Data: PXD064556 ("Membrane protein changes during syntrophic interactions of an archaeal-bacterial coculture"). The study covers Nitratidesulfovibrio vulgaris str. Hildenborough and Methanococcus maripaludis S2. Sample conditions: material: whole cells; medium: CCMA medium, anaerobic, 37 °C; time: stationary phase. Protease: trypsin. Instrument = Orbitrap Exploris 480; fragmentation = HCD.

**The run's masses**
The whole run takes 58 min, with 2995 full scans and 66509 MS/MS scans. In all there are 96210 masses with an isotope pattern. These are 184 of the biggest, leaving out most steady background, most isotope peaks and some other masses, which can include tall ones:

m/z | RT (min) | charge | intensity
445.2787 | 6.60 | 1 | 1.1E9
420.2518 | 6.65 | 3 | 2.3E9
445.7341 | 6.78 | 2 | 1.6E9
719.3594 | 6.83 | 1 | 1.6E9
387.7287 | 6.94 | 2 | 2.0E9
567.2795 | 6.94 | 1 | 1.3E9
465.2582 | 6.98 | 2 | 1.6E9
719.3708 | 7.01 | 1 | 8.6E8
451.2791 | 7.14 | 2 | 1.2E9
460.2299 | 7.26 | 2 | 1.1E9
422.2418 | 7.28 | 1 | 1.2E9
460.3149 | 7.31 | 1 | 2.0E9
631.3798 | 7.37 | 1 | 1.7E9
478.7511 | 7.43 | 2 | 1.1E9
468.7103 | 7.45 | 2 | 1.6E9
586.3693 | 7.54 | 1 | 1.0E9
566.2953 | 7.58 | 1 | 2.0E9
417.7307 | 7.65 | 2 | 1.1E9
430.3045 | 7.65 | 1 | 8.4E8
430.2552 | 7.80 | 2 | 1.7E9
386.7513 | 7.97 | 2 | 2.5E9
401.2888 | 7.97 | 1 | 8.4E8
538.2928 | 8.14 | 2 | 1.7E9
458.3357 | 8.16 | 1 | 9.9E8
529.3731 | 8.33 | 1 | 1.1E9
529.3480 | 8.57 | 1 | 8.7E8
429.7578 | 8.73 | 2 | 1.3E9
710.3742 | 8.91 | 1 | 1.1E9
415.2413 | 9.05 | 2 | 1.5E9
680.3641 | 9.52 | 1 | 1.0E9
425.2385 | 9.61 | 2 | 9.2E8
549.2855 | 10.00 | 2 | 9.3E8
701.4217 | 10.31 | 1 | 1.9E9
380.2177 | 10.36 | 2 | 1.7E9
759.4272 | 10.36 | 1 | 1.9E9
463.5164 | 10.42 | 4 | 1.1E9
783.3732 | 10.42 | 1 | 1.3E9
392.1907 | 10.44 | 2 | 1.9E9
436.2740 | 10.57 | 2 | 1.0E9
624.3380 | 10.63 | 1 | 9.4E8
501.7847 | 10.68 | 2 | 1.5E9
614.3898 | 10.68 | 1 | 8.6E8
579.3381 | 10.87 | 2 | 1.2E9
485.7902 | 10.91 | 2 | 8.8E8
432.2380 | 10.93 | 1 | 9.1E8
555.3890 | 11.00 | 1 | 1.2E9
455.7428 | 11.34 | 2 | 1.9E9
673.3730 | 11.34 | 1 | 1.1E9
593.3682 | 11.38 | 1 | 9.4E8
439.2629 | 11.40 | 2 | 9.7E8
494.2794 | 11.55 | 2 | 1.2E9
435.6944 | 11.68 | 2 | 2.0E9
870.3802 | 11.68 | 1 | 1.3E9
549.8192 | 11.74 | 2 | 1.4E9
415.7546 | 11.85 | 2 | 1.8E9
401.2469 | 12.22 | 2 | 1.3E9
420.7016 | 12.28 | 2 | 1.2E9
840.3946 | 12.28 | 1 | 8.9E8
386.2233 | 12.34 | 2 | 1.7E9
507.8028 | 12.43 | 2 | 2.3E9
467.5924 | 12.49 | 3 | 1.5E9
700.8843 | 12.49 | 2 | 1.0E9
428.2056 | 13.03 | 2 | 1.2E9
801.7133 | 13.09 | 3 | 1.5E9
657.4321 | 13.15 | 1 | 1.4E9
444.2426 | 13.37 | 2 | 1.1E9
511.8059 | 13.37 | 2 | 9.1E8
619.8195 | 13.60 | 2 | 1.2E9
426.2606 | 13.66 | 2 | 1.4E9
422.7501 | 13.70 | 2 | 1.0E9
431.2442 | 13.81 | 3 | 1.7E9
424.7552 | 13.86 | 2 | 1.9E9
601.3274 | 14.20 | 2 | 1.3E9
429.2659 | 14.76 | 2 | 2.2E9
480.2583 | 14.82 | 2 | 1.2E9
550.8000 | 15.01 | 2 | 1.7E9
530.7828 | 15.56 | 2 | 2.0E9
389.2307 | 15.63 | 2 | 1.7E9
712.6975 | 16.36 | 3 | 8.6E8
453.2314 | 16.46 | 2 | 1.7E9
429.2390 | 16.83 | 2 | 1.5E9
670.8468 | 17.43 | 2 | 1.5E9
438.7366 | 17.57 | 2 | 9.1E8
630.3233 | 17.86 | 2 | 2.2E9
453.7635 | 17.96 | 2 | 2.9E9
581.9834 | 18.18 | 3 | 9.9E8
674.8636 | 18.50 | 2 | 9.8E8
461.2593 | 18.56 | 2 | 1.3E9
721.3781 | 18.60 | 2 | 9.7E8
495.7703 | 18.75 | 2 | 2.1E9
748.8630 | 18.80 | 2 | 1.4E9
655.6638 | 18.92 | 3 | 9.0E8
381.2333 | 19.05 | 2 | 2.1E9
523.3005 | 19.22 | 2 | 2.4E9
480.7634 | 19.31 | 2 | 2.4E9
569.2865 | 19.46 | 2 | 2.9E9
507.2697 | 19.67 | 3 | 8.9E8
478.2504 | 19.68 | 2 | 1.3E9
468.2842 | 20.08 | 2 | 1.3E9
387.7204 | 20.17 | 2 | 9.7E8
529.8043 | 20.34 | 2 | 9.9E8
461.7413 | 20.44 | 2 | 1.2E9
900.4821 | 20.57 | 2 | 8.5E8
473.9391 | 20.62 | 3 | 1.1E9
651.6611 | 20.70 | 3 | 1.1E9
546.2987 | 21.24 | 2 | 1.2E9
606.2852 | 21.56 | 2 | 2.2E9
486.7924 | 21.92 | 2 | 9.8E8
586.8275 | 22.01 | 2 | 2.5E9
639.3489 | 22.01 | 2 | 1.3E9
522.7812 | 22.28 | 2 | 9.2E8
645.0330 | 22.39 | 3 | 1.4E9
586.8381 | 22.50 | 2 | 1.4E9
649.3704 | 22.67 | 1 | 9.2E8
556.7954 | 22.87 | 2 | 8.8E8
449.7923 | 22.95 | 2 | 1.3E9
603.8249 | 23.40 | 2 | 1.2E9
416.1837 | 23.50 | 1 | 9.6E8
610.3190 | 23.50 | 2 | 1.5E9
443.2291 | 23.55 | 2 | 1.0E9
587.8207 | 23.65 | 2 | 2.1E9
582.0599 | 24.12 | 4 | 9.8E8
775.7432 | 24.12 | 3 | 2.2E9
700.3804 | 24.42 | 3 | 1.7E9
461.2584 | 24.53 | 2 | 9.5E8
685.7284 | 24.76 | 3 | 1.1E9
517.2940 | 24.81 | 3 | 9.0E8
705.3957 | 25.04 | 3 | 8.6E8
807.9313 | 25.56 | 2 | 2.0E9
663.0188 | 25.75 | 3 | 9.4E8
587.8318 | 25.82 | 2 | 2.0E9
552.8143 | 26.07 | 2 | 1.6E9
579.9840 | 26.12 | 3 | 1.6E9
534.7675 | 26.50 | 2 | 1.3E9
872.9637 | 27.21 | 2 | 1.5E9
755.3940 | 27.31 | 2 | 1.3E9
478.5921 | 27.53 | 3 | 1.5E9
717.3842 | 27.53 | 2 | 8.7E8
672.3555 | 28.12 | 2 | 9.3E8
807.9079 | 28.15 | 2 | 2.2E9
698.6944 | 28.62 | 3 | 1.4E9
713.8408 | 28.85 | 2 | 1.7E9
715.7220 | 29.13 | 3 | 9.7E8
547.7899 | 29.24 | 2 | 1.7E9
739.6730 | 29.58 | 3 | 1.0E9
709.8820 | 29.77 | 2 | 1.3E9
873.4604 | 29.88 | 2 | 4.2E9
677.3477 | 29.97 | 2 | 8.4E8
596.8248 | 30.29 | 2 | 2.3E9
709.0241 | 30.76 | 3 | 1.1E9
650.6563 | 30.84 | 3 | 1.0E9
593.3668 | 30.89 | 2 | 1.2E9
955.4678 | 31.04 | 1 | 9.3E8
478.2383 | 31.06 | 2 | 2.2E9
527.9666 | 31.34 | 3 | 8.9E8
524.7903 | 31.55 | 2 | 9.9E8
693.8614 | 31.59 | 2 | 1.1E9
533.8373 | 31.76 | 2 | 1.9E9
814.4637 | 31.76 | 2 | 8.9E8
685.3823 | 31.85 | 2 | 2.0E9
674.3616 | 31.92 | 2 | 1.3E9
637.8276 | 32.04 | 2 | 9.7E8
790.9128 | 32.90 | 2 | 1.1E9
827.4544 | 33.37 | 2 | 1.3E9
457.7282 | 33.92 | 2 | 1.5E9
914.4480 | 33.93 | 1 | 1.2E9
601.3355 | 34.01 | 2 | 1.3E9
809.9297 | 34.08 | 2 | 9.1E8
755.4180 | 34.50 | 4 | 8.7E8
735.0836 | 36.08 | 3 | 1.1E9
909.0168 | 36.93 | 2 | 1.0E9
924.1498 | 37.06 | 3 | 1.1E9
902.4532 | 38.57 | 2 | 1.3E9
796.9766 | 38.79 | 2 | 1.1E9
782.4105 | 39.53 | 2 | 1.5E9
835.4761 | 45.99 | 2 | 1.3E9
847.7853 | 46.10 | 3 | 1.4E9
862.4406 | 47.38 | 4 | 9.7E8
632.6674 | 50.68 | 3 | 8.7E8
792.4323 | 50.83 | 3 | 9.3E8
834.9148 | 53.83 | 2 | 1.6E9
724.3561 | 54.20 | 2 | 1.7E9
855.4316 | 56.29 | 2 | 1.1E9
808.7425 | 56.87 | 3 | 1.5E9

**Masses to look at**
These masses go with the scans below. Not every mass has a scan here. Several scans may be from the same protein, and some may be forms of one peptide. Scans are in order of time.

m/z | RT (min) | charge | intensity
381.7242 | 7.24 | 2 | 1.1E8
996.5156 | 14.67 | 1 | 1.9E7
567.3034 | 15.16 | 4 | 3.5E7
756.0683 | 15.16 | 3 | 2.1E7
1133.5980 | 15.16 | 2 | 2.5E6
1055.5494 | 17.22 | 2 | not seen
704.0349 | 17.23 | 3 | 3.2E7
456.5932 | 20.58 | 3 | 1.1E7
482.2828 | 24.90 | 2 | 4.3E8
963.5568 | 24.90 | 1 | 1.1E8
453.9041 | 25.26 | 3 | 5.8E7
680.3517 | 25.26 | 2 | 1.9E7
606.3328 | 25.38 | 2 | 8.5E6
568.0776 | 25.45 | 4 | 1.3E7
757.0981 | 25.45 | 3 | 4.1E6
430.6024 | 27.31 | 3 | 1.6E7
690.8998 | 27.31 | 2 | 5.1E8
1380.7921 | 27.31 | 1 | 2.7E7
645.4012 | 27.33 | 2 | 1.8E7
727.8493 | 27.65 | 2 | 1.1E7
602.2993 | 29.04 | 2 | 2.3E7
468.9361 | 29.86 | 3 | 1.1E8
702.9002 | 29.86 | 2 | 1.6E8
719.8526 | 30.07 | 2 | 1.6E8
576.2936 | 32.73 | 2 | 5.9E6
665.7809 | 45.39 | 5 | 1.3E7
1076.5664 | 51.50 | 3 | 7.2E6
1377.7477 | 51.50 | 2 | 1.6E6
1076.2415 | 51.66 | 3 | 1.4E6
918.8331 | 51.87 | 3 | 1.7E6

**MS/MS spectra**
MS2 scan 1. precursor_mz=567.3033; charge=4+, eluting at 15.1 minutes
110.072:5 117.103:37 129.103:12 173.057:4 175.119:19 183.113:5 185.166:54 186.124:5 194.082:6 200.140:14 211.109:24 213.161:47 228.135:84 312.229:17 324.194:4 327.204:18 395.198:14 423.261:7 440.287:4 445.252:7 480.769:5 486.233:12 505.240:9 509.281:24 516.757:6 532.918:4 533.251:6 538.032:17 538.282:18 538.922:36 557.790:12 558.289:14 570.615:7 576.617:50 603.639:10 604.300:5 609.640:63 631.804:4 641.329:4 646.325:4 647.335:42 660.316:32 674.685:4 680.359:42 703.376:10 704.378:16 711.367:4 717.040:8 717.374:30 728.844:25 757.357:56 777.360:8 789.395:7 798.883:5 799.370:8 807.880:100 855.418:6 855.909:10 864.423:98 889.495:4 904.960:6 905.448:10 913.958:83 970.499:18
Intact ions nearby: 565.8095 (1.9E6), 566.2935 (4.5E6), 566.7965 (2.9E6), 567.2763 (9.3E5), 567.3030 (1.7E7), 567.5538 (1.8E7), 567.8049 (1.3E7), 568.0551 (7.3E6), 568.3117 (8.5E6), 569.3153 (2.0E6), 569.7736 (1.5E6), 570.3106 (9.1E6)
Leading candidate: VQVIVLTGHGTEKDEEEARR
Estimated probability: 0.99
Protein: Response regulator (DVU_2966, Q726Z0, Nitratidesulfovibrio vulgaris)
What each peak is: 175.119 y1 | 789.395 y6 | 395.198 y6++ | 516.757 y8++ | 631.804 y10++ | 660.316 y11++ | 728.844 y12++ | 486.233 y12+++ | 757.357 y13++ | 505.240 y13+++ | 807.880 y14++ | 538.922 y14+++ | 864.423 y15++ | 576.617 y15+++ | 913.958 y16++ | 609.640 y16+++ | 970.499 y17++ | 647.335 y17+++ | 680.359 y18+++ | 228.135 b2 | 327.204 b3 | 440.287 b4 | 799.370 y14-NH3++ | 855.418 y15-H2O++ | 855.909 y15-NH3++ | 904.960 y16-H2O++ | 905.448 y16-NH3++ | 211.109 b2-NH3 | 423.261 b4-NH3 | 200.140 a2 | 185.166 VI-CO internal | 213.161 VI internal | 312.229 VIV internal | 110.072 H immonium

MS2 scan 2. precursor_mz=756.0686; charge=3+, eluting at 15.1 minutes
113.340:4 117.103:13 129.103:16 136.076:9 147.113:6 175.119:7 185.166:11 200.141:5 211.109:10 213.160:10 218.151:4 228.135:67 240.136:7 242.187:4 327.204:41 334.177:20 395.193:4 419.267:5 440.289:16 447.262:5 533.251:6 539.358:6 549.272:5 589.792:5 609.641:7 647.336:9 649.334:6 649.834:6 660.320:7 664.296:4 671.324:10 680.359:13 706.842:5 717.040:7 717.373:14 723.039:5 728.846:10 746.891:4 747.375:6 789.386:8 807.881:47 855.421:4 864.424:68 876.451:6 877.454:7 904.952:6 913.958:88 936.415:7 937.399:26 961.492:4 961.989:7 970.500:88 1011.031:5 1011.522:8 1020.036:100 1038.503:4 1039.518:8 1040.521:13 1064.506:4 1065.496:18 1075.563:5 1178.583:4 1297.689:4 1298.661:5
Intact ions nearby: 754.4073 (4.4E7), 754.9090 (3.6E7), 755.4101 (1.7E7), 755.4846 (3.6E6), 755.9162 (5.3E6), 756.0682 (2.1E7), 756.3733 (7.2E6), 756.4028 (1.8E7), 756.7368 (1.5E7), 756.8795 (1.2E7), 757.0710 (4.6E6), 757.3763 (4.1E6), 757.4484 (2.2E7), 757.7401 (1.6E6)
The same neutral mass as scan 1, in a different charge state and at about the same time. Recurring here: scan 1's y11++, y12++, y14++, y15++, y16++, y17++, y17+++ and y18+++.
Leading candidate: VQVIVLTGHGTEKDEEEARR
Estimated probability: 0.90
Protein: Response regulator (DVU_2966, Q726Z0, Nitratidesulfovibrio vulgaris)
What each peak is: 175.119 y1 | 789.386 y6 | 660.320 y11++ | 728.846 y12++ | 807.881 y14++ | 864.424 y15++ | 913.958 y16++ | 970.500 y17++ | 647.336 y17+++ | 1020.036 y18++ | 680.359 y18+++ | 228.135 b2 | 327.204 b3 | 440.289 b4 | 539.358 b5 | 855.421 y15-H2O++ | 904.952 y16-H2O++ | 961.492 y17-H2O++ | 961.989 y17-NH3++ | 1011.031 y18-H2O++ | 1011.522 y18-NH3++ | 211.109 b2-NH3 | 200.141 a2 | 185.166 VI-CO internal | 213.160 VI internal
Apparently also in the isolation window: VAYIKGTNDAEMAK (2+), giving 147.113 y1 | 218.151 y2 | 334.177 b3 | 447.262 b4 | 549.272 y5 | 664.296 y6 | 936.415 y9 | 1064.506 y10

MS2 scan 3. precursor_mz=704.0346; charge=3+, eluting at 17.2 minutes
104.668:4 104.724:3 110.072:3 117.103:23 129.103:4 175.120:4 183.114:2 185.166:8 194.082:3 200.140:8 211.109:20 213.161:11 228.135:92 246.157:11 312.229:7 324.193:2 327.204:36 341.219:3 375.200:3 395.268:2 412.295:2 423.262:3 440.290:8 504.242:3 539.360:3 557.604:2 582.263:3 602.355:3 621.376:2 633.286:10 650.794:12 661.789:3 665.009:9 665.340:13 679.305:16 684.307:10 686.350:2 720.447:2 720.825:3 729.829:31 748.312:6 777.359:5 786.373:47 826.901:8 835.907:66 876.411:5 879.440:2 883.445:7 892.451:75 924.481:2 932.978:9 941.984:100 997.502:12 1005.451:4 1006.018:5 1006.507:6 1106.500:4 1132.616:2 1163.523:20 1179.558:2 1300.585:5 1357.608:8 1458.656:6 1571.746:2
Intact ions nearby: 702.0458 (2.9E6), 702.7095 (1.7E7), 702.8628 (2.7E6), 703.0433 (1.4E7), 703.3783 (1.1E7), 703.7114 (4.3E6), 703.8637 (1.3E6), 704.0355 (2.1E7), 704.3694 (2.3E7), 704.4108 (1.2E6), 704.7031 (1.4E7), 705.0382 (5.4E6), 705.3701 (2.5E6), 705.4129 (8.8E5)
Compared with scan 2, the neutral mass is about 156.10 Da lighter. Shared peaks include that scan's b2, b3, b4, b5 and y1. Moved by the same mass, divided by the ion's charge: that scan's y6 to 633.286 (y5 here), y11++ to 582.263 (y10++ here), y12++ to 650.794 (y11++ here), y14++ to 729.829 (y13++ here), y15++ to 786.373 (y14++ here).
Leading candidate: VQVIVLTGHGTEKDEEEAR
Estimated probability: 0.99
Protein: Response regulator (DVU_2966, Q726Z0, Nitratidesulfovibrio vulgaris)
What each peak is: 175.120 y1 | 246.157 y2 | 375.200 y3 | 504.242 y4 | 633.286 y5 | 748.312 y6 | 876.411 y7 | 1005.451 y8 | 1106.500 y9 | 1163.523 y10 | 582.263 y10++ | 1300.585 y11 | 650.794 y11++ | 1357.608 y12 | 679.305 y12++ | 1458.656 y13 | 729.829 y13++ | 1571.746 y14 | 786.373 y14++ | 835.907 y15++ | 892.451 y16++ | 941.984 y17++ | 1006.018 y18++ | 228.135 b2 | 327.204 b3 | 440.290 b4 | 539.360 b5 | 932.978 b17++ | 720.825 y13-H2O++ | 777.359 y14-H2O++ | 826.901 y15-H2O++ | 883.445 y16-H2O++ | 997.502 y18-NH3++ | 211.109 b2-NH3 | 423.262 b4-NH3 | 200.140 a2 | 412.295 a4 | 185.166 VI-CO internal | 213.161 VI internal | 312.229 VIV internal | 341.219 QVI internal | 110.072 H immonium

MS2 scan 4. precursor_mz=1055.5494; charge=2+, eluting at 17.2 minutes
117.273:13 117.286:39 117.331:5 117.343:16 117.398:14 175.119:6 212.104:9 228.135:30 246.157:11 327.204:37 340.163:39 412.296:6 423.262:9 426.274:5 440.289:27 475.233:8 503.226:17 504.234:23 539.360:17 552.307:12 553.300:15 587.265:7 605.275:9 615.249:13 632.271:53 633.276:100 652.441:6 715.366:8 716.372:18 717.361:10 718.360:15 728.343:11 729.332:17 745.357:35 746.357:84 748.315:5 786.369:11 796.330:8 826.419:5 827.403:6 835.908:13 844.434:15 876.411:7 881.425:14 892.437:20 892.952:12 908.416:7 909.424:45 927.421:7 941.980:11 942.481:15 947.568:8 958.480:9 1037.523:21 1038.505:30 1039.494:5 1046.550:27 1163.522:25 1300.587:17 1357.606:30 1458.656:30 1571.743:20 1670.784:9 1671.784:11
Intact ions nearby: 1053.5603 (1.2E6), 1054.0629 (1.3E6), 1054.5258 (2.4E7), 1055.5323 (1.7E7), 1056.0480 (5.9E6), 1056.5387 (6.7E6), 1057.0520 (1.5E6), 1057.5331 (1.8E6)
The same neutral mass as scan 3, in a different charge state and at about the same time. Shared peaks include that scan's y11, y12, y13, y14, y14++, y15++, y16++ and y17++.
Leading candidate: VQVIVLTGHGTEKDEEEAR
Estimated probability: 0.99
Protein: Response regulator (DVU_2966, Q726Z0, Nitratidesulfovibrio vulgaris)
What each peak is: 175.119 y1 | 246.157 y2 | 633.276 y5 | 748.315 y6 | 876.411 y7 | 1163.522 y10 | 1300.587 y11 | 1357.606 y12 | 1458.656 y13 | 1571.743 y14 | 786.369 y14++ | 1670.784 y15 | 835.908 y15++ | 892.437 y16++ | 941.980 y17++ | 228.135 b2 | 327.204 b3 | 440.289 b4 | 539.360 b5 | 652.441 b6 | 947.568 b9 | 827.403 y15-NH3++ | 423.262 b4-NH3 | 412.296 a4 | 1046.550 precursor-H2O++ | 942.481 y17++ iso1 | 1671.784 y15 iso1

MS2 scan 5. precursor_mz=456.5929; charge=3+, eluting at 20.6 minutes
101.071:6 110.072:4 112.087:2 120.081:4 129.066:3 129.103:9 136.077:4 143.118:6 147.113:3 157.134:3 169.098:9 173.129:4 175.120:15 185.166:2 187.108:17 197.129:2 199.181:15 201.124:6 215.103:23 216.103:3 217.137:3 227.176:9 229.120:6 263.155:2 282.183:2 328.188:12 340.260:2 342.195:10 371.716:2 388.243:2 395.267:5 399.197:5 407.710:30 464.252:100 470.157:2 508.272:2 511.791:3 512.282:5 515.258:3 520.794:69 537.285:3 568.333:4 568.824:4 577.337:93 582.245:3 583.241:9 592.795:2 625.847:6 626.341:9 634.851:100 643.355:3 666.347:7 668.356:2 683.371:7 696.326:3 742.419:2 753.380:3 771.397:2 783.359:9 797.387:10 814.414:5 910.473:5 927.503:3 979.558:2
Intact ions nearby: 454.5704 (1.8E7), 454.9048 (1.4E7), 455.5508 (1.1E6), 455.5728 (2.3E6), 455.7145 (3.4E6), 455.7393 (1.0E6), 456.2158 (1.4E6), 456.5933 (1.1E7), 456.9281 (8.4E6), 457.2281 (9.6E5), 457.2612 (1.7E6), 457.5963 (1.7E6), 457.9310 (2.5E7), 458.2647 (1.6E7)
Leading candidate: VDLIIMGTHGRR
Estimated probability: 0.99
Protein: Universal stress protein (DVU_1030, Q72D99, Nitratidesulfovibrio vulgaris)
What each peak is: 175.120 y1 | 388.243 y3 | 263.155 y4++ | 683.371 y6 | 814.414 y7 | 407.710 y7++ | 927.503 y8 | 464.252 y8++ | 520.794 y9++ | 577.337 y10++ | 634.851 y11++ | 215.103 b2 | 328.188 b3 | 742.419 b7 | 508.272 y4-NH3 | 666.347 y6-NH3 | 797.387 y7-NH3 | 399.197 y7-NH3++ | 910.473 y8-NH3 | 511.791 y9-H2O++ | 512.282 y9-NH3++ | 568.333 y10-H2O++ | 568.824 y10-NH3++ | 625.847 y11-H2O++ | 187.108 a2 | 199.181 LI-CO internal | 201.124 DL-CO internal | 227.176 LI internal | 229.120 DL internal | 340.260 LII internal | 110.072 H immonium | 112.087 R-NH3 immonium

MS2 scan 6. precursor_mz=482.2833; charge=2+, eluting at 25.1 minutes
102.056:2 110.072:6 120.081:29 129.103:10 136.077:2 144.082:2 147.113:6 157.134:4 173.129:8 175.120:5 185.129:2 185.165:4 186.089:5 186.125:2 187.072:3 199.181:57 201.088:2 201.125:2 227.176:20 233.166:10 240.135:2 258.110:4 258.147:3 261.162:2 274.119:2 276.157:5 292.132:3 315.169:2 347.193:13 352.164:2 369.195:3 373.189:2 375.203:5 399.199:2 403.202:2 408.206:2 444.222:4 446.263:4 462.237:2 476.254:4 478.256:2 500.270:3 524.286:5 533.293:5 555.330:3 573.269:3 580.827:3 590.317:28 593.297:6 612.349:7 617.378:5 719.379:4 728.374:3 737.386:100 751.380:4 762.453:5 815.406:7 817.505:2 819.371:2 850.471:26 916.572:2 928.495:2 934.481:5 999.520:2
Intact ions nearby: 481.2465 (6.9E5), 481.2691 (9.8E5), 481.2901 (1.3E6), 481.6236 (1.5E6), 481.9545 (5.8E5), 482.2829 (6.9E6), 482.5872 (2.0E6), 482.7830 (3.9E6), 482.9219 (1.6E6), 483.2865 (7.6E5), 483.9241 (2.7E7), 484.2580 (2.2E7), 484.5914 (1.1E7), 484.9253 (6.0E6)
Leading candidate: ILFGSVAEK
Estimated probability: 0.99
Protein: Universal stress protein (DVU_1030, Q72D99, Nitratidesulfovibrio vulgaris)
What each peak is: 147.113 y1 | 276.157 y2 | 347.193 y3 | 446.263 y4 | 533.293 y5 | 590.317 y6 | 737.386 y7 | 369.195 y7++ | 850.471 y8 | 227.176 b2 | 129.103 y1-H2O | 258.147 y2-H2O | 719.379 y7-H2O | 199.181 a2 | 201.088 AE internal | 233.166 LF-CO internal | 261.162 LF internal | 274.119 FGS-H2O internal | 292.132 FGS internal | 315.169 GSVA internal | 102.056 E immonium | 120.081 F immonium

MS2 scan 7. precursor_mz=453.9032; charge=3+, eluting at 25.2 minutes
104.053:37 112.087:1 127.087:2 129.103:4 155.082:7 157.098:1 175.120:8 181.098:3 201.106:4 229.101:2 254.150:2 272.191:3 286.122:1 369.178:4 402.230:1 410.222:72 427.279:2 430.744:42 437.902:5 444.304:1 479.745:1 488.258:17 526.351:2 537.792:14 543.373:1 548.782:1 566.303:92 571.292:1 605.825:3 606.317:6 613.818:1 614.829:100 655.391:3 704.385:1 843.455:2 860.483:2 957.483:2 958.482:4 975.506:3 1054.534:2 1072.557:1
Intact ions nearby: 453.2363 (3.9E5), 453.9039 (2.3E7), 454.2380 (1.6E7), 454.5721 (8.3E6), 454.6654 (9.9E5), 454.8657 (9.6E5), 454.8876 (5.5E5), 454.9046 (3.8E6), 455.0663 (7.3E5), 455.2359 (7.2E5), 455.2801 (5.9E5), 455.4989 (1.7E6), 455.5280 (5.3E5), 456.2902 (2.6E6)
Leading candidate: MPGVDGMEVLRR
Estimated probability: 0.99
Protein: Response regulator (DVU_2966, Q726Z0, Nitratidesulfovibrio vulgaris)
What each peak is: 175.120 y1 | 444.304 y3 | 543.373 y4 | 272.191 y4++ | 402.230 y6++ | 860.483 y7 | 430.744 y7++ | 975.506 y8 | 488.258 y8++ | 537.792 y9++ | 566.303 y10++ | 614.829 y11++ | 410.222 y11+++ | 229.101 b2 | 286.122 b3 | 427.279 y3-NH3 | 526.351 y4-NH3 | 655.391 y5-NH3 | 843.455 y7-NH3 | 958.482 y8-NH3 | 479.745 y8-NH3++ | 605.825 y11-H2O++ | 606.317 y11-NH3++ | 201.106 a2 | 127.087 PG-CO internal | 129.103 GV-CO internal | 155.082 PG internal | 157.098 GV internal | 254.150 PGV internal | 369.178 PGVD internal | 104.053 M immonium | 112.087 R-NH3 immonium

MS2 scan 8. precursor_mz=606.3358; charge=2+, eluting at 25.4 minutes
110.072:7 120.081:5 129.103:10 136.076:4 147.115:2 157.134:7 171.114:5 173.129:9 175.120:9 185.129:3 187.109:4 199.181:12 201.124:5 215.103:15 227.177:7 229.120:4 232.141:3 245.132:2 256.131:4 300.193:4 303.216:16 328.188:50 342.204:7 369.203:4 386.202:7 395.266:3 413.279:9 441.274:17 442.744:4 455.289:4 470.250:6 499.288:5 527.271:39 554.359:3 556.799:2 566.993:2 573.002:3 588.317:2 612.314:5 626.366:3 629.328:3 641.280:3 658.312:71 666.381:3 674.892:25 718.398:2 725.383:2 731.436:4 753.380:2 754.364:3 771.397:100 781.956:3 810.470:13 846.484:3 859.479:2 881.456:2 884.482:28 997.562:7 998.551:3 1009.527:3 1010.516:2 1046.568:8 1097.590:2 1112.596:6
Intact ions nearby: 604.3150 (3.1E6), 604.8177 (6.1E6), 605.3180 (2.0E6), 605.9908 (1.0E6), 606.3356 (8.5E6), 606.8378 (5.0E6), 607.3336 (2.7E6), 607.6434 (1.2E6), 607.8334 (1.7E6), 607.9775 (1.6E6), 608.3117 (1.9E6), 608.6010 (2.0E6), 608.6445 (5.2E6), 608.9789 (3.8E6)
Relative to scan 5, this peptide measures about 156.10 Da lighter. Shared peaks include scan 5's b2, b3 and y1. Moved by the same mass, divided by the ion's charge: that scan's y3 to 232.141 (y2 here), y6 to 527.271 (y5 here), y7 to 658.312 (y6 here), y8 to 771.397 (y7 here), y8++ to 386.202 (y7++ here).
Leading candidate: VDLIIMGTHGR
Estimated probability: 0.99
Protein: Universal stress protein (DVU_1030, Q72D99, Nitratidesulfovibrio vulgaris)
What each peak is: 175.120 y1 | 232.141 y2 | 369.203 y3 | 470.250 y4 | 527.271 y5 | 658.312 y6 | 771.397 y7 | 386.202 y7++ | 884.482 y8 | 442.744 y8++ | 997.562 y9 | 499.288 y9++ | 1112.596 y10 | 556.799 y10++ | 215.103 b2 | 328.188 b3 | 441.274 b4 | 554.359 b5 | 641.280 y6-NH3 | 753.380 y7-H2O | 754.364 y7-NH3 | 187.109 a2 | 300.193 a3 | 413.279 a4 | 199.181 LI-CO internal | 201.124 DL-CO internal | 227.177 LI internal | 229.120 DL internal | 245.132 IM internal | 342.204 DLI internal | 455.289 DLII internal | 110.072 H immonium

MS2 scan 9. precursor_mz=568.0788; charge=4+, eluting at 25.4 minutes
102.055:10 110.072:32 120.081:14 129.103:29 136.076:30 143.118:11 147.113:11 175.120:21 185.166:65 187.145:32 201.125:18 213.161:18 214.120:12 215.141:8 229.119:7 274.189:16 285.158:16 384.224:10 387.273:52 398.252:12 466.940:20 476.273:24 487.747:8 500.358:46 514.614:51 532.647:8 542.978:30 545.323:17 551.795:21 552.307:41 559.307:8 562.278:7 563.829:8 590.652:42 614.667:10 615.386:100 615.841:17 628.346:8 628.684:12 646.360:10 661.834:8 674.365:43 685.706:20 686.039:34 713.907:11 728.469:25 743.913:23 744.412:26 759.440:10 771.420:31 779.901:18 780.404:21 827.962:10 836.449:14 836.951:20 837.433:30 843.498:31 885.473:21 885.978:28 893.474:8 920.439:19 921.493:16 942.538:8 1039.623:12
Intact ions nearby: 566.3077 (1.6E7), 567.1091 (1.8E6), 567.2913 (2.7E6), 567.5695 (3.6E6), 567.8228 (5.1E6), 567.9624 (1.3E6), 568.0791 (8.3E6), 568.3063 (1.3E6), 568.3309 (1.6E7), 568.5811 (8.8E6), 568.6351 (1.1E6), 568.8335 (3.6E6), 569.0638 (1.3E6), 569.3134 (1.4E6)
Leading candidate: RLGAFEYHKKPVDIDILVR
Estimated probability: 0.99
Protein: Response regulator (DVU_2966, Q726Z0, Nitratidesulfovibrio vulgaris)
What each peak is: 175.120 y1 | 274.189 y2 | 387.273 y3 | 500.358 y4 | 615.386 y5 | 728.469 y6 | 843.498 y7 | 1039.623 y9 | 532.647 y13+++ | 398.252 b4 | 545.323 b5 | 674.365 b6 | 837.433 b7 | 487.747 b8++ | 551.795 b9++ | 615.841 b10++ | 713.907 b12++ | 476.273 b12+++ | 771.420 b13++ | 514.614 b13+++ | 827.962 b14++ | 552.307 b14+++ | 885.473 b15++ | 590.652 b15+++ | 628.346 b16+++ | 185.166 LV-CO internal | 201.125 DI-CO internal | 213.161 LV internal | 229.119 DI internal | 102.055 E immonium | 110.072 H immonium | 120.081 F immonium | 136.076 Y immonium | 628.684 b16+++ iso1 | 885.978 b15++ iso1

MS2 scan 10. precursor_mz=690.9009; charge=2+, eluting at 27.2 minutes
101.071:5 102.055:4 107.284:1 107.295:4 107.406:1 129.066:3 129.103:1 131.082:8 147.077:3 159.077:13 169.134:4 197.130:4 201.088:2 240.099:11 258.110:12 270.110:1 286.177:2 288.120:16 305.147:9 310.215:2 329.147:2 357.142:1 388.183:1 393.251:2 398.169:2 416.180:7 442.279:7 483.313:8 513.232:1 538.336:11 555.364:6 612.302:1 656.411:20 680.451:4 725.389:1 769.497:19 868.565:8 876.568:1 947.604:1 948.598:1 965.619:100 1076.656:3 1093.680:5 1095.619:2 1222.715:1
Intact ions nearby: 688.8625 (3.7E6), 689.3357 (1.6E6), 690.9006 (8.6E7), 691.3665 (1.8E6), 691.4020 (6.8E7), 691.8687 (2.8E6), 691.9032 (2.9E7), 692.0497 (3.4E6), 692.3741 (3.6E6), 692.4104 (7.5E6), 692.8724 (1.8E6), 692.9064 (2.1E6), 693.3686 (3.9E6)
Leading candidate: SAEQPVLTIRPVA
Estimated probability: 0.99
Protein: Universal stress protein (DVU_1030, Q72D99, Nitratidesulfovibrio vulgaris)
What each peak is: 286.177 y3 | 442.279 y4 | 555.364 y5 | 656.411 y6 | 769.497 y7 | 868.565 y8 | 965.619 y9 | 483.313 y9++ | 1093.680 y10 | 1222.715 y11 | 159.077 b2 | 288.120 b3 | 416.180 b4 | 513.232 b5 | 612.302 b6 | 725.389 b7 | 1095.619 b10 | 538.336 y5-NH3 | 947.604 y9-H2O | 948.598 y9-NH3 | 1076.656 y10-NH3 | 270.110 b3-H2O | 398.169 b4-H2O | 131.082 a2 | 388.183 a4 | 169.134 PV-CO internal | 197.130 PV internal | 201.088 AE internal | 240.099 EQ-H2O internal | 258.110 EQ internal | 310.215 PVL internal | 329.147 AEQ internal | 680.451 PVLTIR internal | 101.071 Q immonium | 102.055 E immonium

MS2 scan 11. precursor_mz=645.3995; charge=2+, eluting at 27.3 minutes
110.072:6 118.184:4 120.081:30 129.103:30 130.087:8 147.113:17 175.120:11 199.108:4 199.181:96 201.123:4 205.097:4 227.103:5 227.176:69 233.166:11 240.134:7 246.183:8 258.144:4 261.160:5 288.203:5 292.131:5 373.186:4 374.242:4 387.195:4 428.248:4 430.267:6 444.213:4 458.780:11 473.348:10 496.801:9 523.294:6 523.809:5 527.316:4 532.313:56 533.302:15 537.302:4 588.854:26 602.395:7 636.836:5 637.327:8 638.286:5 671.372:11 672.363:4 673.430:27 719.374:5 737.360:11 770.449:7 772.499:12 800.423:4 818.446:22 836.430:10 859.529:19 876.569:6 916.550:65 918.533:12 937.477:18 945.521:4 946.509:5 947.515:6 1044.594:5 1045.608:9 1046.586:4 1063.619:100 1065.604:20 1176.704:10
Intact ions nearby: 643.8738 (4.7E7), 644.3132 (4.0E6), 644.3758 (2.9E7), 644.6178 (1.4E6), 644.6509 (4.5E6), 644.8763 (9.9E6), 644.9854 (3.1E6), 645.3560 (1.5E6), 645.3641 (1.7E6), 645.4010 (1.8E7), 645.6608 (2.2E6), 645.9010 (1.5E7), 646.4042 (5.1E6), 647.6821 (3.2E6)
Compared with scan 6, this peptide measures about 326.23 Da heavier. Recurring here: scan 6's b2 and y1. Moved by the same mass: scan 6's y2 to 602.395 (y5 here), y3 to 673.430 (y6 here), y4 to 772.499 (y7 here), y5 to 859.529 (y8 here), y6 to 916.550 (y9 here).
Leading candidate: ILFGSVAEKVVK
Estimated probability: 0.99
Protein: Universal stress protein (DVU_1030, Q72D99, Nitratidesulfovibrio vulgaris)
What each peak is: 147.113 y1 | 246.183 y2 | 473.348 y4 | 602.395 y5 | 673.430 y6 | 772.499 y7 | 859.529 y8 | 430.267 y8++ | 916.550 y9 | 458.780 y9++ | 1063.619 y10 | 532.313 y10++ | 1176.704 y11 | 588.854 y11++ | 227.176 b2 | 374.242 b3 | 129.103 y1-H2O | 130.087 y1-NH3 | 1045.608 y10-H2O | 1046.586 y10-NH3 | 199.181 a2 | 205.097 FG internal | 233.166 LF-CO internal | 240.134 EK-H2O internal | 258.144 EK internal | 261.160 LF internal | 292.131 FGS internal | 120.081 F immonium

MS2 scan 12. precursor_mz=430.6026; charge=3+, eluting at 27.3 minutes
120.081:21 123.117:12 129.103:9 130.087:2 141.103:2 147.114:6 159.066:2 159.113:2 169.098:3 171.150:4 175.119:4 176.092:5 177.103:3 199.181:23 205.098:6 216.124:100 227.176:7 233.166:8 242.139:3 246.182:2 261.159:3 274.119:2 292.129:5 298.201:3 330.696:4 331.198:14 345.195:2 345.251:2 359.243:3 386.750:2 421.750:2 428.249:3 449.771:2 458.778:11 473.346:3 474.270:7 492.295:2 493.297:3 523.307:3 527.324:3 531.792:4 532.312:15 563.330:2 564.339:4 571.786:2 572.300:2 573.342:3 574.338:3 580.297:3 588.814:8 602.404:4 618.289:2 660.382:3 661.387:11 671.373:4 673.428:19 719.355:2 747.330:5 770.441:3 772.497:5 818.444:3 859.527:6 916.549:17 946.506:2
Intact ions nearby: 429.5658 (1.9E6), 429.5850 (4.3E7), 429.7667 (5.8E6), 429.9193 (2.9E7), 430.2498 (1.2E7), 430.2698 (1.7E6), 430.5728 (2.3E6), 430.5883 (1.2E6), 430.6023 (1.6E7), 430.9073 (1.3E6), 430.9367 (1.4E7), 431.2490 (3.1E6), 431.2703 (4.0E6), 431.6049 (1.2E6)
The same neutral mass as scan 11, at another charge and at about the same time. Recurring here: that scan's y2, y4, y6, y7, y8, y9, y9++ and y10++.
Leading candidate: ILFGSVAEKVVK
Estimated probability: 0.99
Protein: Universal stress protein (DVU_1030, Q72D99, Nitratidesulfovibrio vulgaris)
What each peak is: 147.114 y1 | 246.182 y2 | 345.251 y3 | 473.346 y4 | 673.428 y6 | 772.497 y7 | 386.750 y7++ | 859.527 y8 | 916.549 y9 | 458.778 y9++ | 532.312 y10++ | 227.176 b2 | 129.103 y1-H2O | 130.087 y1-NH3 | 421.750 y8-NH3++ | 449.771 y9-H2O++ | 523.307 y10-H2O++ | 199.181 a2 | 274.119 FGS-H2O internal | 292.129 FGS internal | 428.249 VAEK internal | 120.081 F immonium

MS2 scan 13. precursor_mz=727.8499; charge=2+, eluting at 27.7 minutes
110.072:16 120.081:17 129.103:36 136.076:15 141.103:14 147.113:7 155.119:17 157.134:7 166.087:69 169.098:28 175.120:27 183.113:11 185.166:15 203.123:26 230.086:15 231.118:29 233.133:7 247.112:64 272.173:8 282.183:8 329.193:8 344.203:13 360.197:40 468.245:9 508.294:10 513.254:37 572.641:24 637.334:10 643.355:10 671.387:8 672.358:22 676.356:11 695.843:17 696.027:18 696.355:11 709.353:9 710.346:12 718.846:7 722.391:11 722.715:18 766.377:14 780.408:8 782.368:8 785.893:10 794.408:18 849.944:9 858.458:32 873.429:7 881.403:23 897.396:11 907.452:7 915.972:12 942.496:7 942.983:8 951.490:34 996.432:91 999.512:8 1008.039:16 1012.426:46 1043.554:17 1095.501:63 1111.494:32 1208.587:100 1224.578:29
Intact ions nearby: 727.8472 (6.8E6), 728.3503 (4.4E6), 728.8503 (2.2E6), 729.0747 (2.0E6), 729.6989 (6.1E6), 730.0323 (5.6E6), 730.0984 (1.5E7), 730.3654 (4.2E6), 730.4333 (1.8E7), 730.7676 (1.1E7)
Leading candidate: VM[Oxidation]LVDDEESFVR
Estimated probability: 0.99
Protein: Response regulator (DVU_2966, Q726Z0, Nitratidesulfovibrio vulgaris)
What each peak is: 175.120 y1 | 508.294 y4 | 637.334 y5 | 766.377 y6 | 881.403 y7 | 996.432 y8 | 1095.501 y9 | 1208.587 y10 | 247.112 b2 | 360.197 b3 | 183.113 b2-CH4SO | 718.846 precursor-H2O++ | 120.081 F immonium

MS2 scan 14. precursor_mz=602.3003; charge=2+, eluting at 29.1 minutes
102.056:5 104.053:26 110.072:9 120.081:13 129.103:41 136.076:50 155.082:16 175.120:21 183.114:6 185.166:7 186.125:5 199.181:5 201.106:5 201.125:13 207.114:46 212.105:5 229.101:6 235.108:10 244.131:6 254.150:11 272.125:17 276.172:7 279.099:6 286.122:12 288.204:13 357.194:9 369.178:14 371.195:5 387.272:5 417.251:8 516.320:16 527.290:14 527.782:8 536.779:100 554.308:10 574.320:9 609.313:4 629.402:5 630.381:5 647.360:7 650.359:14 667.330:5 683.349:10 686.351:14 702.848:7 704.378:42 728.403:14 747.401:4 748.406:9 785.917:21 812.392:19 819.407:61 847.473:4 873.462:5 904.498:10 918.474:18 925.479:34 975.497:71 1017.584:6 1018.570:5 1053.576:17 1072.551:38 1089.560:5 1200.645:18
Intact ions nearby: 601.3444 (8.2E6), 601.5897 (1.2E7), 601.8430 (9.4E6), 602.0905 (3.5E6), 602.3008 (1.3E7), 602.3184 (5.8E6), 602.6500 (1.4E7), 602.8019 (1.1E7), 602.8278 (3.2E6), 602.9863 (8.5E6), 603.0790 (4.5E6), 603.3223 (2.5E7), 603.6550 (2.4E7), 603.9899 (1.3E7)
Relative to scan 7, the neutral mass is about 156.10 Da lighter. Shared peaks include that scan's b2, b3 and y1. Shifted by that mass, divided by the ion's charge: that scan's y3 to 288.204 (y2 here), y4 to 387.272 (y3 here), y7 to 704.378 (y6 here), y8 to 819.407 (y7 here), y11++ to 536.779 (y10++ here).
Leading candidate: MPGVDGMEVLR
Estimated probability: 0.99
Protein: Response regulator (DVU_2966, Q726Z0, Nitratidesulfovibrio vulgaris)
What each peak is: 175.120 y1 | 288.204 y2 | 387.272 y3 | 516.320 y4 | 647.360 y5 | 704.378 y6 | 819.407 y7 | 918.474 y8 | 975.497 y9 | 1072.551 y10 | 536.779 y10++ | 229.101 b2 | 286.122 b3 | 201.106 a2 | 155.082 PG internal | 254.150 PGV internal | 272.125 GVD internal | 369.178 PGVD internal | 102.056 E immonium | 104.053 M immonium

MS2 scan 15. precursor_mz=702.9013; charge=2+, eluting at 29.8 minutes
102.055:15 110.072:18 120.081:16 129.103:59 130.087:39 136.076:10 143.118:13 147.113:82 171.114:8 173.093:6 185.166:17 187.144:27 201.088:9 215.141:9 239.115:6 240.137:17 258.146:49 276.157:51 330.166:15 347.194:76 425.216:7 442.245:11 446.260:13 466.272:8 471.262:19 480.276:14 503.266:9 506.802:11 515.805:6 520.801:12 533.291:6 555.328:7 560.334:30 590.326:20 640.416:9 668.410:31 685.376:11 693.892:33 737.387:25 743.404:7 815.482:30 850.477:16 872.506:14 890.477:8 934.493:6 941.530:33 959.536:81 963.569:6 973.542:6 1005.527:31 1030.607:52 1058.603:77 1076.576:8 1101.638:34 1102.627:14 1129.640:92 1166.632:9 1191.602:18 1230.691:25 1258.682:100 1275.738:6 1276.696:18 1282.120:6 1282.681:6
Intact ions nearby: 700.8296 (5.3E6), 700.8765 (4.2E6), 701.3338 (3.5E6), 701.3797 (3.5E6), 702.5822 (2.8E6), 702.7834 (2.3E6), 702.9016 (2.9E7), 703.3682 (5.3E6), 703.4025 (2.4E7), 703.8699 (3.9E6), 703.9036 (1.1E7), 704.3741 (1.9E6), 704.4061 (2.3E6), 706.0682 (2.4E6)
Relative to scan 6, this peptide measures about 441.24 Da heavier. The peaks in common include that scan's y1, y2, y3, y4, y5, y7 and y8. Moved by the same mass: that scan's b2 to 668.410 (b6 here).
Leading candidate: GIDRILFGSVAEK
Estimated probability: 0.99
Protein: Universal stress protein (DVU_1030, Q72D99, Nitratidesulfovibrio vulgaris)
What each peak is: 147.113 y1 | 276.157 y2 | 347.194 y3 | 446.260 y4 | 533.291 y5 | 737.387 y7 | 850.477 y8 | 560.334 y10++ | 171.114 b2 | 442.245 b4 | 555.328 b5 | 668.410 b6 | 815.482 b7 | 872.506 b8 | 959.536 b9 | 480.276 b9++ | 1058.603 b10 | 1129.640 b11 | 1258.682 b12 | 129.103 y1-H2O | 130.087 y1-NH3 | 330.166 y3-NH3 | 1101.638 y10-H2O | 1102.627 y10-NH3 | 425.216 b4-NH3 | 941.530 b9-H2O | 471.262 b9-H2O++ | 520.801 b10-H2O++ | 143.118 a2 | 258.146 a3 | 640.416 a6 | 1030.607 a10 | 1230.691 a12 | 693.892 precursor-H2O++ | 173.093 AE-CO internal | 201.088 AE internal | 102.055 E immonium | 120.081 F immonium

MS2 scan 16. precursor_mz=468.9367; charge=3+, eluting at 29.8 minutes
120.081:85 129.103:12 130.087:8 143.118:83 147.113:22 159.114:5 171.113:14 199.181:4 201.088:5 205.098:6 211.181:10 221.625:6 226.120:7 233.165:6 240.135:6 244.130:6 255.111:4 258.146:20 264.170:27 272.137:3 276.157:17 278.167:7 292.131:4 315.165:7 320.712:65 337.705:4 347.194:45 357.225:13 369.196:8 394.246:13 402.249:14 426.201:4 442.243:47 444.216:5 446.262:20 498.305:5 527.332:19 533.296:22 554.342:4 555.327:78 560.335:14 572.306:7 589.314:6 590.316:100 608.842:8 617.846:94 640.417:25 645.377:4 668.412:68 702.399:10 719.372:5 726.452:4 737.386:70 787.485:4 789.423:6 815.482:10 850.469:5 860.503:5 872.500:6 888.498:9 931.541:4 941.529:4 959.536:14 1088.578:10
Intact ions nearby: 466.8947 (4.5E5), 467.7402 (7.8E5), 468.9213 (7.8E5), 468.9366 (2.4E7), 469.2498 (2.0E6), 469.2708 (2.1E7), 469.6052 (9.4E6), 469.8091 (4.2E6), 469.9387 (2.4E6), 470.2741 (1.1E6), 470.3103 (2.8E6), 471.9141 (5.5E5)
The same neutral mass as scan 15, in a different charge state and at about the same time. The peaks in common include that scan's y1, y2, y3, y4, y5, y7, y8 and y10++.
Leading candidate: GIDRILFGSVAEK
Estimated probability: 0.99
Protein: Universal stress protein (DVU_1030, Q72D99, Nitratidesulfovibrio vulgaris)
What each peak is: 147.113 y1 | 276.157 y2 | 347.194 y3 | 446.262 y4 | 533.296 y5 | 590.316 y6 | 737.386 y7 | 369.196 y7++ | 850.469 y8 | 560.335 y10++ | 617.846 y11++ | 171.113 b2 | 442.243 b4 | 221.625 b4++ | 555.327 b5 | 278.167 b5++ | 668.412 b6 | 815.482 b7 | 872.500 b8 | 959.536 b9 | 129.103 y1-H2O | 130.087 y1-NH3 | 572.306 y6-H2O | 719.372 y7-H2O | 608.842 y11-H2O++ | 941.529 b9-H2O | 143.118 a2 | 258.146 a3 | 527.332 a5 | 640.417 a6 | 787.485 a7 | 931.541 a9 | 201.088 AE internal | 205.098 FG internal | 226.120 GSV-H2O internal | 244.130 GSV internal | 272.137 DR internal | 292.131 FGS internal | 315.165 GSVA internal | 498.305 IDRI internal | 120.081 F immonium

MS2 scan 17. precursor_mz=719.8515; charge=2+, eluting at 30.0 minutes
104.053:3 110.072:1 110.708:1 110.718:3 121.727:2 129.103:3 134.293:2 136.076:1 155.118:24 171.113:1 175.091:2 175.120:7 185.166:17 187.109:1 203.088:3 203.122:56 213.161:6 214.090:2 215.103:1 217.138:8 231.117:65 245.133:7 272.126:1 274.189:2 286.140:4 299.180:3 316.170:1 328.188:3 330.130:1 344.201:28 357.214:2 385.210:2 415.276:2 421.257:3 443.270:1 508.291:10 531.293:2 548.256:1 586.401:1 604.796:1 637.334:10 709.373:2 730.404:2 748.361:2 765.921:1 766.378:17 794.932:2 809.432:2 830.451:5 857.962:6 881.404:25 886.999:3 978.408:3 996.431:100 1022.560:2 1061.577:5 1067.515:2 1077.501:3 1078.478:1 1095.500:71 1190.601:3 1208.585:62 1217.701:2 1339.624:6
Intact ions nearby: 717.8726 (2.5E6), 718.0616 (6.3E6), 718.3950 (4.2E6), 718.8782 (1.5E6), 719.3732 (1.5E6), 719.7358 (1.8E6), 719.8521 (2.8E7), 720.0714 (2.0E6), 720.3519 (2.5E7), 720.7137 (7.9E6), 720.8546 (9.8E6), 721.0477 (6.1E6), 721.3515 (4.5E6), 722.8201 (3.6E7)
Against scan 13, this peptide measures about 16.00 Da lighter. Shared peaks include scan 13's y1, y4, y5, y6, y7, y8, y9 and y10. Moved by the same mass: that scan's b2 to 231.117, b3 to 344.201.
Leading candidate: VMLVDDEESFVR
Estimated probability: 0.99
Protein: Response regulator (DVU_2966, Q726Z0, Nitratidesulfovibrio vulgaris)
What each peak is: 175.120 y1 | 274.189 y2 | 421.257 y3 | 508.291 y4 | 637.334 y5 | 766.378 y6 | 881.404 y7 | 996.431 y8 | 1095.500 y9 | 548.256 y9++ | 1208.585 y10 | 604.796 y10++ | 1339.624 y11 | 231.117 b2 | 344.201 b3 | 443.270 b4 | 748.361 y6-H2O | 1078.478 y9-NH3 | 203.122 a2 | 415.276 a4 | 185.166 LV-CO internal | 187.109 VD-CO internal | 213.161 LV internal | 215.103 VD internal | 217.138 ML-CO internal | 245.133 ML internal | 328.188 LVD internal | 330.130 VDD internal | 104.053 M immonium

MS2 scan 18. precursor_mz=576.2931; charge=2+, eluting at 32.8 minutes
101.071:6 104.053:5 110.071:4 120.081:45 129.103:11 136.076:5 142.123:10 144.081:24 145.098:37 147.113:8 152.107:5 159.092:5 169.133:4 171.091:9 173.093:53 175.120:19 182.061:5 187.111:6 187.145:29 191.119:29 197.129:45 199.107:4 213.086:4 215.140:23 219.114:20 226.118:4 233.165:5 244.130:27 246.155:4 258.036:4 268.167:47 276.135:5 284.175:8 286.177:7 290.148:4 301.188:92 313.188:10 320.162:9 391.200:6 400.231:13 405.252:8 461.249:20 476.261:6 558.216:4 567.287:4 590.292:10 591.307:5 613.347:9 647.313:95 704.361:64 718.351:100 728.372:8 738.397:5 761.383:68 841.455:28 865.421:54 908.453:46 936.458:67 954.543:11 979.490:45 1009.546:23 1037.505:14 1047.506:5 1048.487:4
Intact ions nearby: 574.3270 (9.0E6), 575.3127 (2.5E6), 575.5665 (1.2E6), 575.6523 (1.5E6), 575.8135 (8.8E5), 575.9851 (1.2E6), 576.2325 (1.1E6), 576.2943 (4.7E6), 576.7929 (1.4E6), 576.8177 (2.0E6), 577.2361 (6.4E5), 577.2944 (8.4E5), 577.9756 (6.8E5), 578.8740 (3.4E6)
Leading candidate: none found

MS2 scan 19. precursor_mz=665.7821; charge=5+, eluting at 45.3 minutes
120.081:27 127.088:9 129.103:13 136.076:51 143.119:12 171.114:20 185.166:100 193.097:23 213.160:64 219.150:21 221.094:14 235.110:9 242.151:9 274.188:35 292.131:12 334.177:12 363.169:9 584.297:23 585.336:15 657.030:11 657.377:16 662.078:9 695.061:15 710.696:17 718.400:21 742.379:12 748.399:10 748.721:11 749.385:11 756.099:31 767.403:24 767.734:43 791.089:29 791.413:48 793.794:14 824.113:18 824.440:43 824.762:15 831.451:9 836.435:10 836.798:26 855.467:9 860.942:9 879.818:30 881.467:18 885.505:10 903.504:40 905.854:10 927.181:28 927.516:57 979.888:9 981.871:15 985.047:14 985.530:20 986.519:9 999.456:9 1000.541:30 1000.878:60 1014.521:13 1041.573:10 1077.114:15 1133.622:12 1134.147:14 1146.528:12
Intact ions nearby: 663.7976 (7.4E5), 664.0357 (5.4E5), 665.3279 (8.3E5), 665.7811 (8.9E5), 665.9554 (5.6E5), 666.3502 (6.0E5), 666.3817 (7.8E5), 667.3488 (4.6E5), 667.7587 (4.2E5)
Leading candidate: IVIGYAAEEILALAEKEKVDLIIM[Oxidation]GTHGRR
Estimated probability: 0.90
Protein: Universal stress protein (DVU_1030, Q72D99, Nitratidesulfovibrio vulgaris)
What each peak is: 585.336 y10++ | 985.047 y17++ | 657.030 y17+++ | 1041.573 y18++ | 1077.114 y19++ | 718.400 y19+++ | 1133.622 y20++ | 756.099 y20+++ | 793.794 y21+++ | 836.798 y22+++ | 879.818 y23+++ | 903.504 y24+++ | 927.181 y25+++ | 1000.541 y27+++ | 213.160 b2 | 979.888 b27+++ | 185.166 a2 | 292.131 GYA internal | 334.177 IGY internal | 363.169 GYAA internal | 136.076 Y immonium | 927.516 y25+++ iso1 | 1000.878 y27+++ iso1

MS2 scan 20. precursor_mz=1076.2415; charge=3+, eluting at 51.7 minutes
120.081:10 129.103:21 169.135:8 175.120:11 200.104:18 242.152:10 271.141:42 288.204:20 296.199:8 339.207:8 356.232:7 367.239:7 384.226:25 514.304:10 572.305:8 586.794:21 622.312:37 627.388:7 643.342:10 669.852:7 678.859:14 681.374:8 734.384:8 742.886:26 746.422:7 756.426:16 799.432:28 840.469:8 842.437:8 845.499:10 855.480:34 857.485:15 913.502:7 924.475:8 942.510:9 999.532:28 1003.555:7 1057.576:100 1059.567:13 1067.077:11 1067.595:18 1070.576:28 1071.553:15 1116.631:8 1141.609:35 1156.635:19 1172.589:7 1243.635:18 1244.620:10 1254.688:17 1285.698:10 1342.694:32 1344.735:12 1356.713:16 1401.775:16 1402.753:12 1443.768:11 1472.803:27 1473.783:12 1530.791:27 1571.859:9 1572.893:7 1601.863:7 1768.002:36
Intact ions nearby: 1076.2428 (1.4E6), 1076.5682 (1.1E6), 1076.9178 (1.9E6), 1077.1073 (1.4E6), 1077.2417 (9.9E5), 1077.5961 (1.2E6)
Leading candidate: DAGTKVALTGEEALQLVSTGEVPDVMVLDLR
Estimated probability: 0.99
Protein: Response regulator (DVU_2966, Q726Z0, Nitratidesulfovibrio vulgaris)
What each peak is: 175.120 y1 | 288.204 y2 | 746.422 y6 | 845.499 y7 | 1057.576 y9 | 1156.635 y10 | 1285.698 y11 | 1342.694 y12 | 1443.768 y13 | 1530.791 y14 | 572.305 b6 | 643.342 b7 | 756.426 b8 | 857.485 b9 | 1172.589 b12 | 586.794 b12++ | 1243.635 b13 | 622.312 b13++ | 1356.713 b14 | 678.859 b14++ | 742.886 b15++ | 799.432 b16++ | 942.510 y8-H2O | 669.852 b14-H2O++ | 734.384 b15-NH3++ | 1070.576 precursor-NH3+++ | 242.152 LQ internal
Apparently also in the isolation window: QAAIPVVAFIAAGSPPMILER (2+), giving 200.104 b2 | 271.141 b3 | 384.226 b4 | 855.480 y7 | 999.532 y9 | 1141.609 y11 | 1254.688 y12 | 1472.803 y14 | 1571.859 y15 | 1768.002 y17

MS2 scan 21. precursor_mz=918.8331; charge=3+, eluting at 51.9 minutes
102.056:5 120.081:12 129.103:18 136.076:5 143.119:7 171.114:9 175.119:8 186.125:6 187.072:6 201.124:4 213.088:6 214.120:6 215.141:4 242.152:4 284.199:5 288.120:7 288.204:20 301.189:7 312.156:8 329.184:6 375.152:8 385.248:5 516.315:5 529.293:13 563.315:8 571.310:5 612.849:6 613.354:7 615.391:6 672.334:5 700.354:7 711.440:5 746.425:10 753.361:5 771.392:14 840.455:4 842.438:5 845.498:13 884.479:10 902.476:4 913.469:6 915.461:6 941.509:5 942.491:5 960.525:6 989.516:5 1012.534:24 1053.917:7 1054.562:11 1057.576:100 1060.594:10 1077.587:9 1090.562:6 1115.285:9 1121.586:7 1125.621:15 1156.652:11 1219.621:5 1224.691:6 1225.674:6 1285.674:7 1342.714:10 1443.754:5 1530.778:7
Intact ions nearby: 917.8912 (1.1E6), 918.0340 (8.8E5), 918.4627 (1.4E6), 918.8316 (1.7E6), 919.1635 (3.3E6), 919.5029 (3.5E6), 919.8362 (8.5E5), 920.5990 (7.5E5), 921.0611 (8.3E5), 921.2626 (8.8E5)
Against scan 20, the neutral mass is about 472.23 Da lighter. The peaks in common include scan 20's y6, y7, y9, y10, y11, y12, y13 and y14. Shifted by that mass: scan 20's b7 to 171.114 (b2 here), b8 to 284.199 (b3 here), b12 to 700.354 (b7 here), b13 to 771.392 (b8 here), b14 to 884.479 (b9 here).
Leading candidate: VALTGEEALQLVSTGEVPDVMVLDLR
Estimated probability: 0.99
Protein: Response regulator (DVU_2966, Q726Z0, Nitratidesulfovibrio vulgaris)
What each peak is: 175.119 y1 | 288.204 y2 | 516.315 y4 | 615.391 y5 | 746.425 y6 | 845.498 y7 | 960.525 y8 | 1057.576 y9 | 529.293 y9++ | 1156.652 y10 | 1285.674 y11 | 1342.714 y12 | 1443.754 y13 | 1530.778 y14 | 171.114 b2 | 284.199 b3 | 385.248 b4 | 571.310 b6 | 700.354 b7 | 771.392 b8 | 884.479 b9 | 1012.534 b10 | 1125.621 b11 | 1224.691 b12 | 143.119 a2 | 187.072 GE internal | 213.088 PD internal | 215.141 LT internal | 242.152 LQ internal | 288.120 TGE internal | 312.156 VPD internal | 375.152 STGE internal | 102.056 E immonium

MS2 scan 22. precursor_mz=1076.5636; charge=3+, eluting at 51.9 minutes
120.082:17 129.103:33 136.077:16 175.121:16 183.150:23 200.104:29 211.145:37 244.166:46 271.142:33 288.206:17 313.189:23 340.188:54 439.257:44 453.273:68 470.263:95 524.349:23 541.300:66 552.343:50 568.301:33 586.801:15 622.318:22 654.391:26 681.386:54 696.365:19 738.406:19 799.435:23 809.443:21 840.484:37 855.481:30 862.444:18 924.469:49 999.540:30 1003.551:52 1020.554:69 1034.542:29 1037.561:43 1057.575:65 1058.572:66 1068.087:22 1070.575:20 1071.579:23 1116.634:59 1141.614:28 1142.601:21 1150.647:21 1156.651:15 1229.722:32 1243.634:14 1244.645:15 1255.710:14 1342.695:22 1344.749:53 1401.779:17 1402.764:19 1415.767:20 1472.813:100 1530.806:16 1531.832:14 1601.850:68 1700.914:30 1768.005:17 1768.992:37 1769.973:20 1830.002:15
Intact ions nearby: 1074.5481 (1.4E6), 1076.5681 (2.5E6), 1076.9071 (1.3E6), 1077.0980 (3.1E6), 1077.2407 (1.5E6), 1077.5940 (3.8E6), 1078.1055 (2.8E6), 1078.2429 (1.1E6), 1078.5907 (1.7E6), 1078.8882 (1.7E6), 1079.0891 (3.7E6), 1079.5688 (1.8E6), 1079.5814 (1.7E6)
Leading candidate: DAGTKVALTGEEALQLVSTGEVPDVMVLDLR with an M+1 precursor
Estimated probability: 0.80
Next best: DAGTKVALTGEEALQ[Deamidated]LVSTGEVPDVMVLDLR 0.10
The extra dalton could be deamidation or an isotope peak.
Protein: Response regulator (DVU_2966, Q726Z0, Nitratidesulfovibrio vulgaris)
What each peak is for the leading candidate: 175.121 y1 | 288.206 y2 | 1057.575 y9 | 1156.651 y10 | 1530.806 y14 | 586.801 b12++ | 1243.634 b13 | 622.318 b13++ | 799.435 b16++ | 1070.575 precursor-NH3+++ | 1058.572 y9 iso1 | 1244.645 b13 iso1

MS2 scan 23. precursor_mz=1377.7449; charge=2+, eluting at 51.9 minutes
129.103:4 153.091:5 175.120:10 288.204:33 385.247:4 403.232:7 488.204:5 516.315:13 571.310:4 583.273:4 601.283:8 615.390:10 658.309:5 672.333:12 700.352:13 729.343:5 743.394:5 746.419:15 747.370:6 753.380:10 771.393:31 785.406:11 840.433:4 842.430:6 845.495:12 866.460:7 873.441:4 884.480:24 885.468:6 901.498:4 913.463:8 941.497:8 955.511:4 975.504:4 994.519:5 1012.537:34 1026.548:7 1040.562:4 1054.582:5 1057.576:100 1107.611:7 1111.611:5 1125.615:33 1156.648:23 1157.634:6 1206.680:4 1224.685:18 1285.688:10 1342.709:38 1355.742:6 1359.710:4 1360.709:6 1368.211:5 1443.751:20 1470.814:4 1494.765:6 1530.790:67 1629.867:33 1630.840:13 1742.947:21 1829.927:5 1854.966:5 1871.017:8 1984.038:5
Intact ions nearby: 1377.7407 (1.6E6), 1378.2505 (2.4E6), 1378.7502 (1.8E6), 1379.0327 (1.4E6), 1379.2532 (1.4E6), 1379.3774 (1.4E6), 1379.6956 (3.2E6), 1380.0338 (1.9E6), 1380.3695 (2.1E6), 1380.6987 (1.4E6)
The same neutral mass as scan 21, in a different charge state and at about the same time. Recurring here: scan 21's y6, y7, y9, y10, y11, y12, y13 and y14.
Leading candidate: VALTGEEALQLVSTGEVPDVMVLDLR
Estimated probability: 0.99
Protein: Response regulator (DVU_2966, Q726Z0, Nitratidesulfovibrio vulgaris)
What each peak is: 175.120 y1 | 288.204 y2 | 403.232 y3 | 516.315 y4 | 615.390 y5 | 746.419 y6 | 845.495 y7 | 1057.576 y9 | 1156.648 y10 | 1285.688 y11 | 1342.709 y12 | 1443.751 y13 | 1530.790 y14 | 1629.867 y15 | 1742.947 y16 | 1871.017 y17 | 385.247 b4 | 571.310 b6 | 700.352 b7 | 771.393 b8 | 884.480 b9 | 1012.537 b10 | 1125.615 b11 | 1224.685 b12 | 1040.562 y9-NH3 | 753.380 b8-H2O | 866.460 b9-H2O | 994.519 b10-H2O | 1107.611 b11-H2O | 1206.680 b12-H2O | 743.394 a8

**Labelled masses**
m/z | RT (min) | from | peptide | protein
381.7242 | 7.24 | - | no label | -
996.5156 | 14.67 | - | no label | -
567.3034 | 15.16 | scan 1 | VQVIVLTGHGTEKDEEEARR | Response regulator (Q726Z0)
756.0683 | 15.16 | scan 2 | VQVIVLTGHGTEKDEEEARR | Response regulator (Q726Z0)
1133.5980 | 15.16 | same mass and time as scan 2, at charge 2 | VQVIVLTGHGTEKDEEEARR | Response regulator (Q726Z0)
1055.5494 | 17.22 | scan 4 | VQVIVLTGHGTEKDEEEAR | Response regulator (Q726Z0)
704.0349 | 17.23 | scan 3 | VQVIVLTGHGTEKDEEEAR | Response regulator (Q726Z0)
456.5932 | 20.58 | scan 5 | VDLIIMGTHGRR | Universal stress protein (Q72D99)
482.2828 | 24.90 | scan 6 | ILFGSVAEK | Universal stress protein (Q72D99)
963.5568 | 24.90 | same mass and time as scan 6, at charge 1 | ILFGSVAEK | Universal stress protein (Q72D99)
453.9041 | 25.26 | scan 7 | MPGVDGMEVLRR | Response regulator (Q726Z0)
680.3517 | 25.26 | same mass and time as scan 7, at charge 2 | MPGVDGMEVLRR | Response regulator (Q726Z0)
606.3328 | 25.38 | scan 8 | VDLIIMGTHGR | Universal stress protein (Q72D99)
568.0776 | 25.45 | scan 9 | RLGAFEYHKKPVDIDILVR | Response regulator (Q726Z0)
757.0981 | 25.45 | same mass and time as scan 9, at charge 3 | RLGAFEYHKKPVDIDILVR | Response regulator (Q726Z0)
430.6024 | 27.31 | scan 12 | ILFGSVAEKVVK | Universal stress protein (Q72D99)
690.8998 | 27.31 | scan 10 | SAEQPVLTIRPVA | Universal stress protein (Q72D99)
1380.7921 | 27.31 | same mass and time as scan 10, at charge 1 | SAEQPVLTIRPVA | Universal stress protein (Q72D99)
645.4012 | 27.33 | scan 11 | ILFGSVAEKVVK | Universal stress protein (Q72D99)
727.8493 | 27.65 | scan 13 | VM[Oxidation]LVDDEESFVR | Response regulator (Q726Z0)
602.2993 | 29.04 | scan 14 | MPGVDGMEVLR | Response regulator (Q726Z0)
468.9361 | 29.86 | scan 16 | GIDRILFGSVAEK | Universal stress protein (Q72D99)
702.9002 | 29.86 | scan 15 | GIDRILFGSVAEK | Universal stress protein (Q72D99)
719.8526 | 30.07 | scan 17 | VMLVDDEESFVR | Response regulator (Q726Z0)
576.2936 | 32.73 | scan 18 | no label | -
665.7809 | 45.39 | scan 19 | IVIGYAAEEILALAEKEKVDLIIM[Oxidation]GTHGRR | Universal stress protein (Q72D99)
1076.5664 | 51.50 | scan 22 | DAGTKVALTGEEALQLVSTGEVPDVMVLDLR with an M+1 precursor (uncertain) | Response regulator (Q726Z0)
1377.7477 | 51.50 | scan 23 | VALTGEEALQLVSTGEVPDVMVLDLR | Response regulator (Q726Z0)
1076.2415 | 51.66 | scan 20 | DAGTKVALTGEEALQLVSTGEVPDVMVLDLR | Response regulator (Q726Z0)
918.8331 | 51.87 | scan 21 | VALTGEEALQLVSTGEVPDVMVLDLR | Response regulator (Q726Z0)

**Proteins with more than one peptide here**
- Scans 1, 2, 3, 4, 7, 9, 13, 14, 17, 20, 21, 22 and 23: 8 peptides of Response regulator (DVU_2966, Q726Z0, Nitratidesulfovibrio vulgaris). These scans cover residues 6-17, 27-69 and 77-114 of its 151 residues.
- Scans 5, 6, 8, 10, 11, 12, 15, 16 and 19: 7 peptides of Universal stress protein (DVU_1030, Q72D99, Nitratidesulfovibrio vulgaris). These scans cover residues 89-147 of its 147 residues.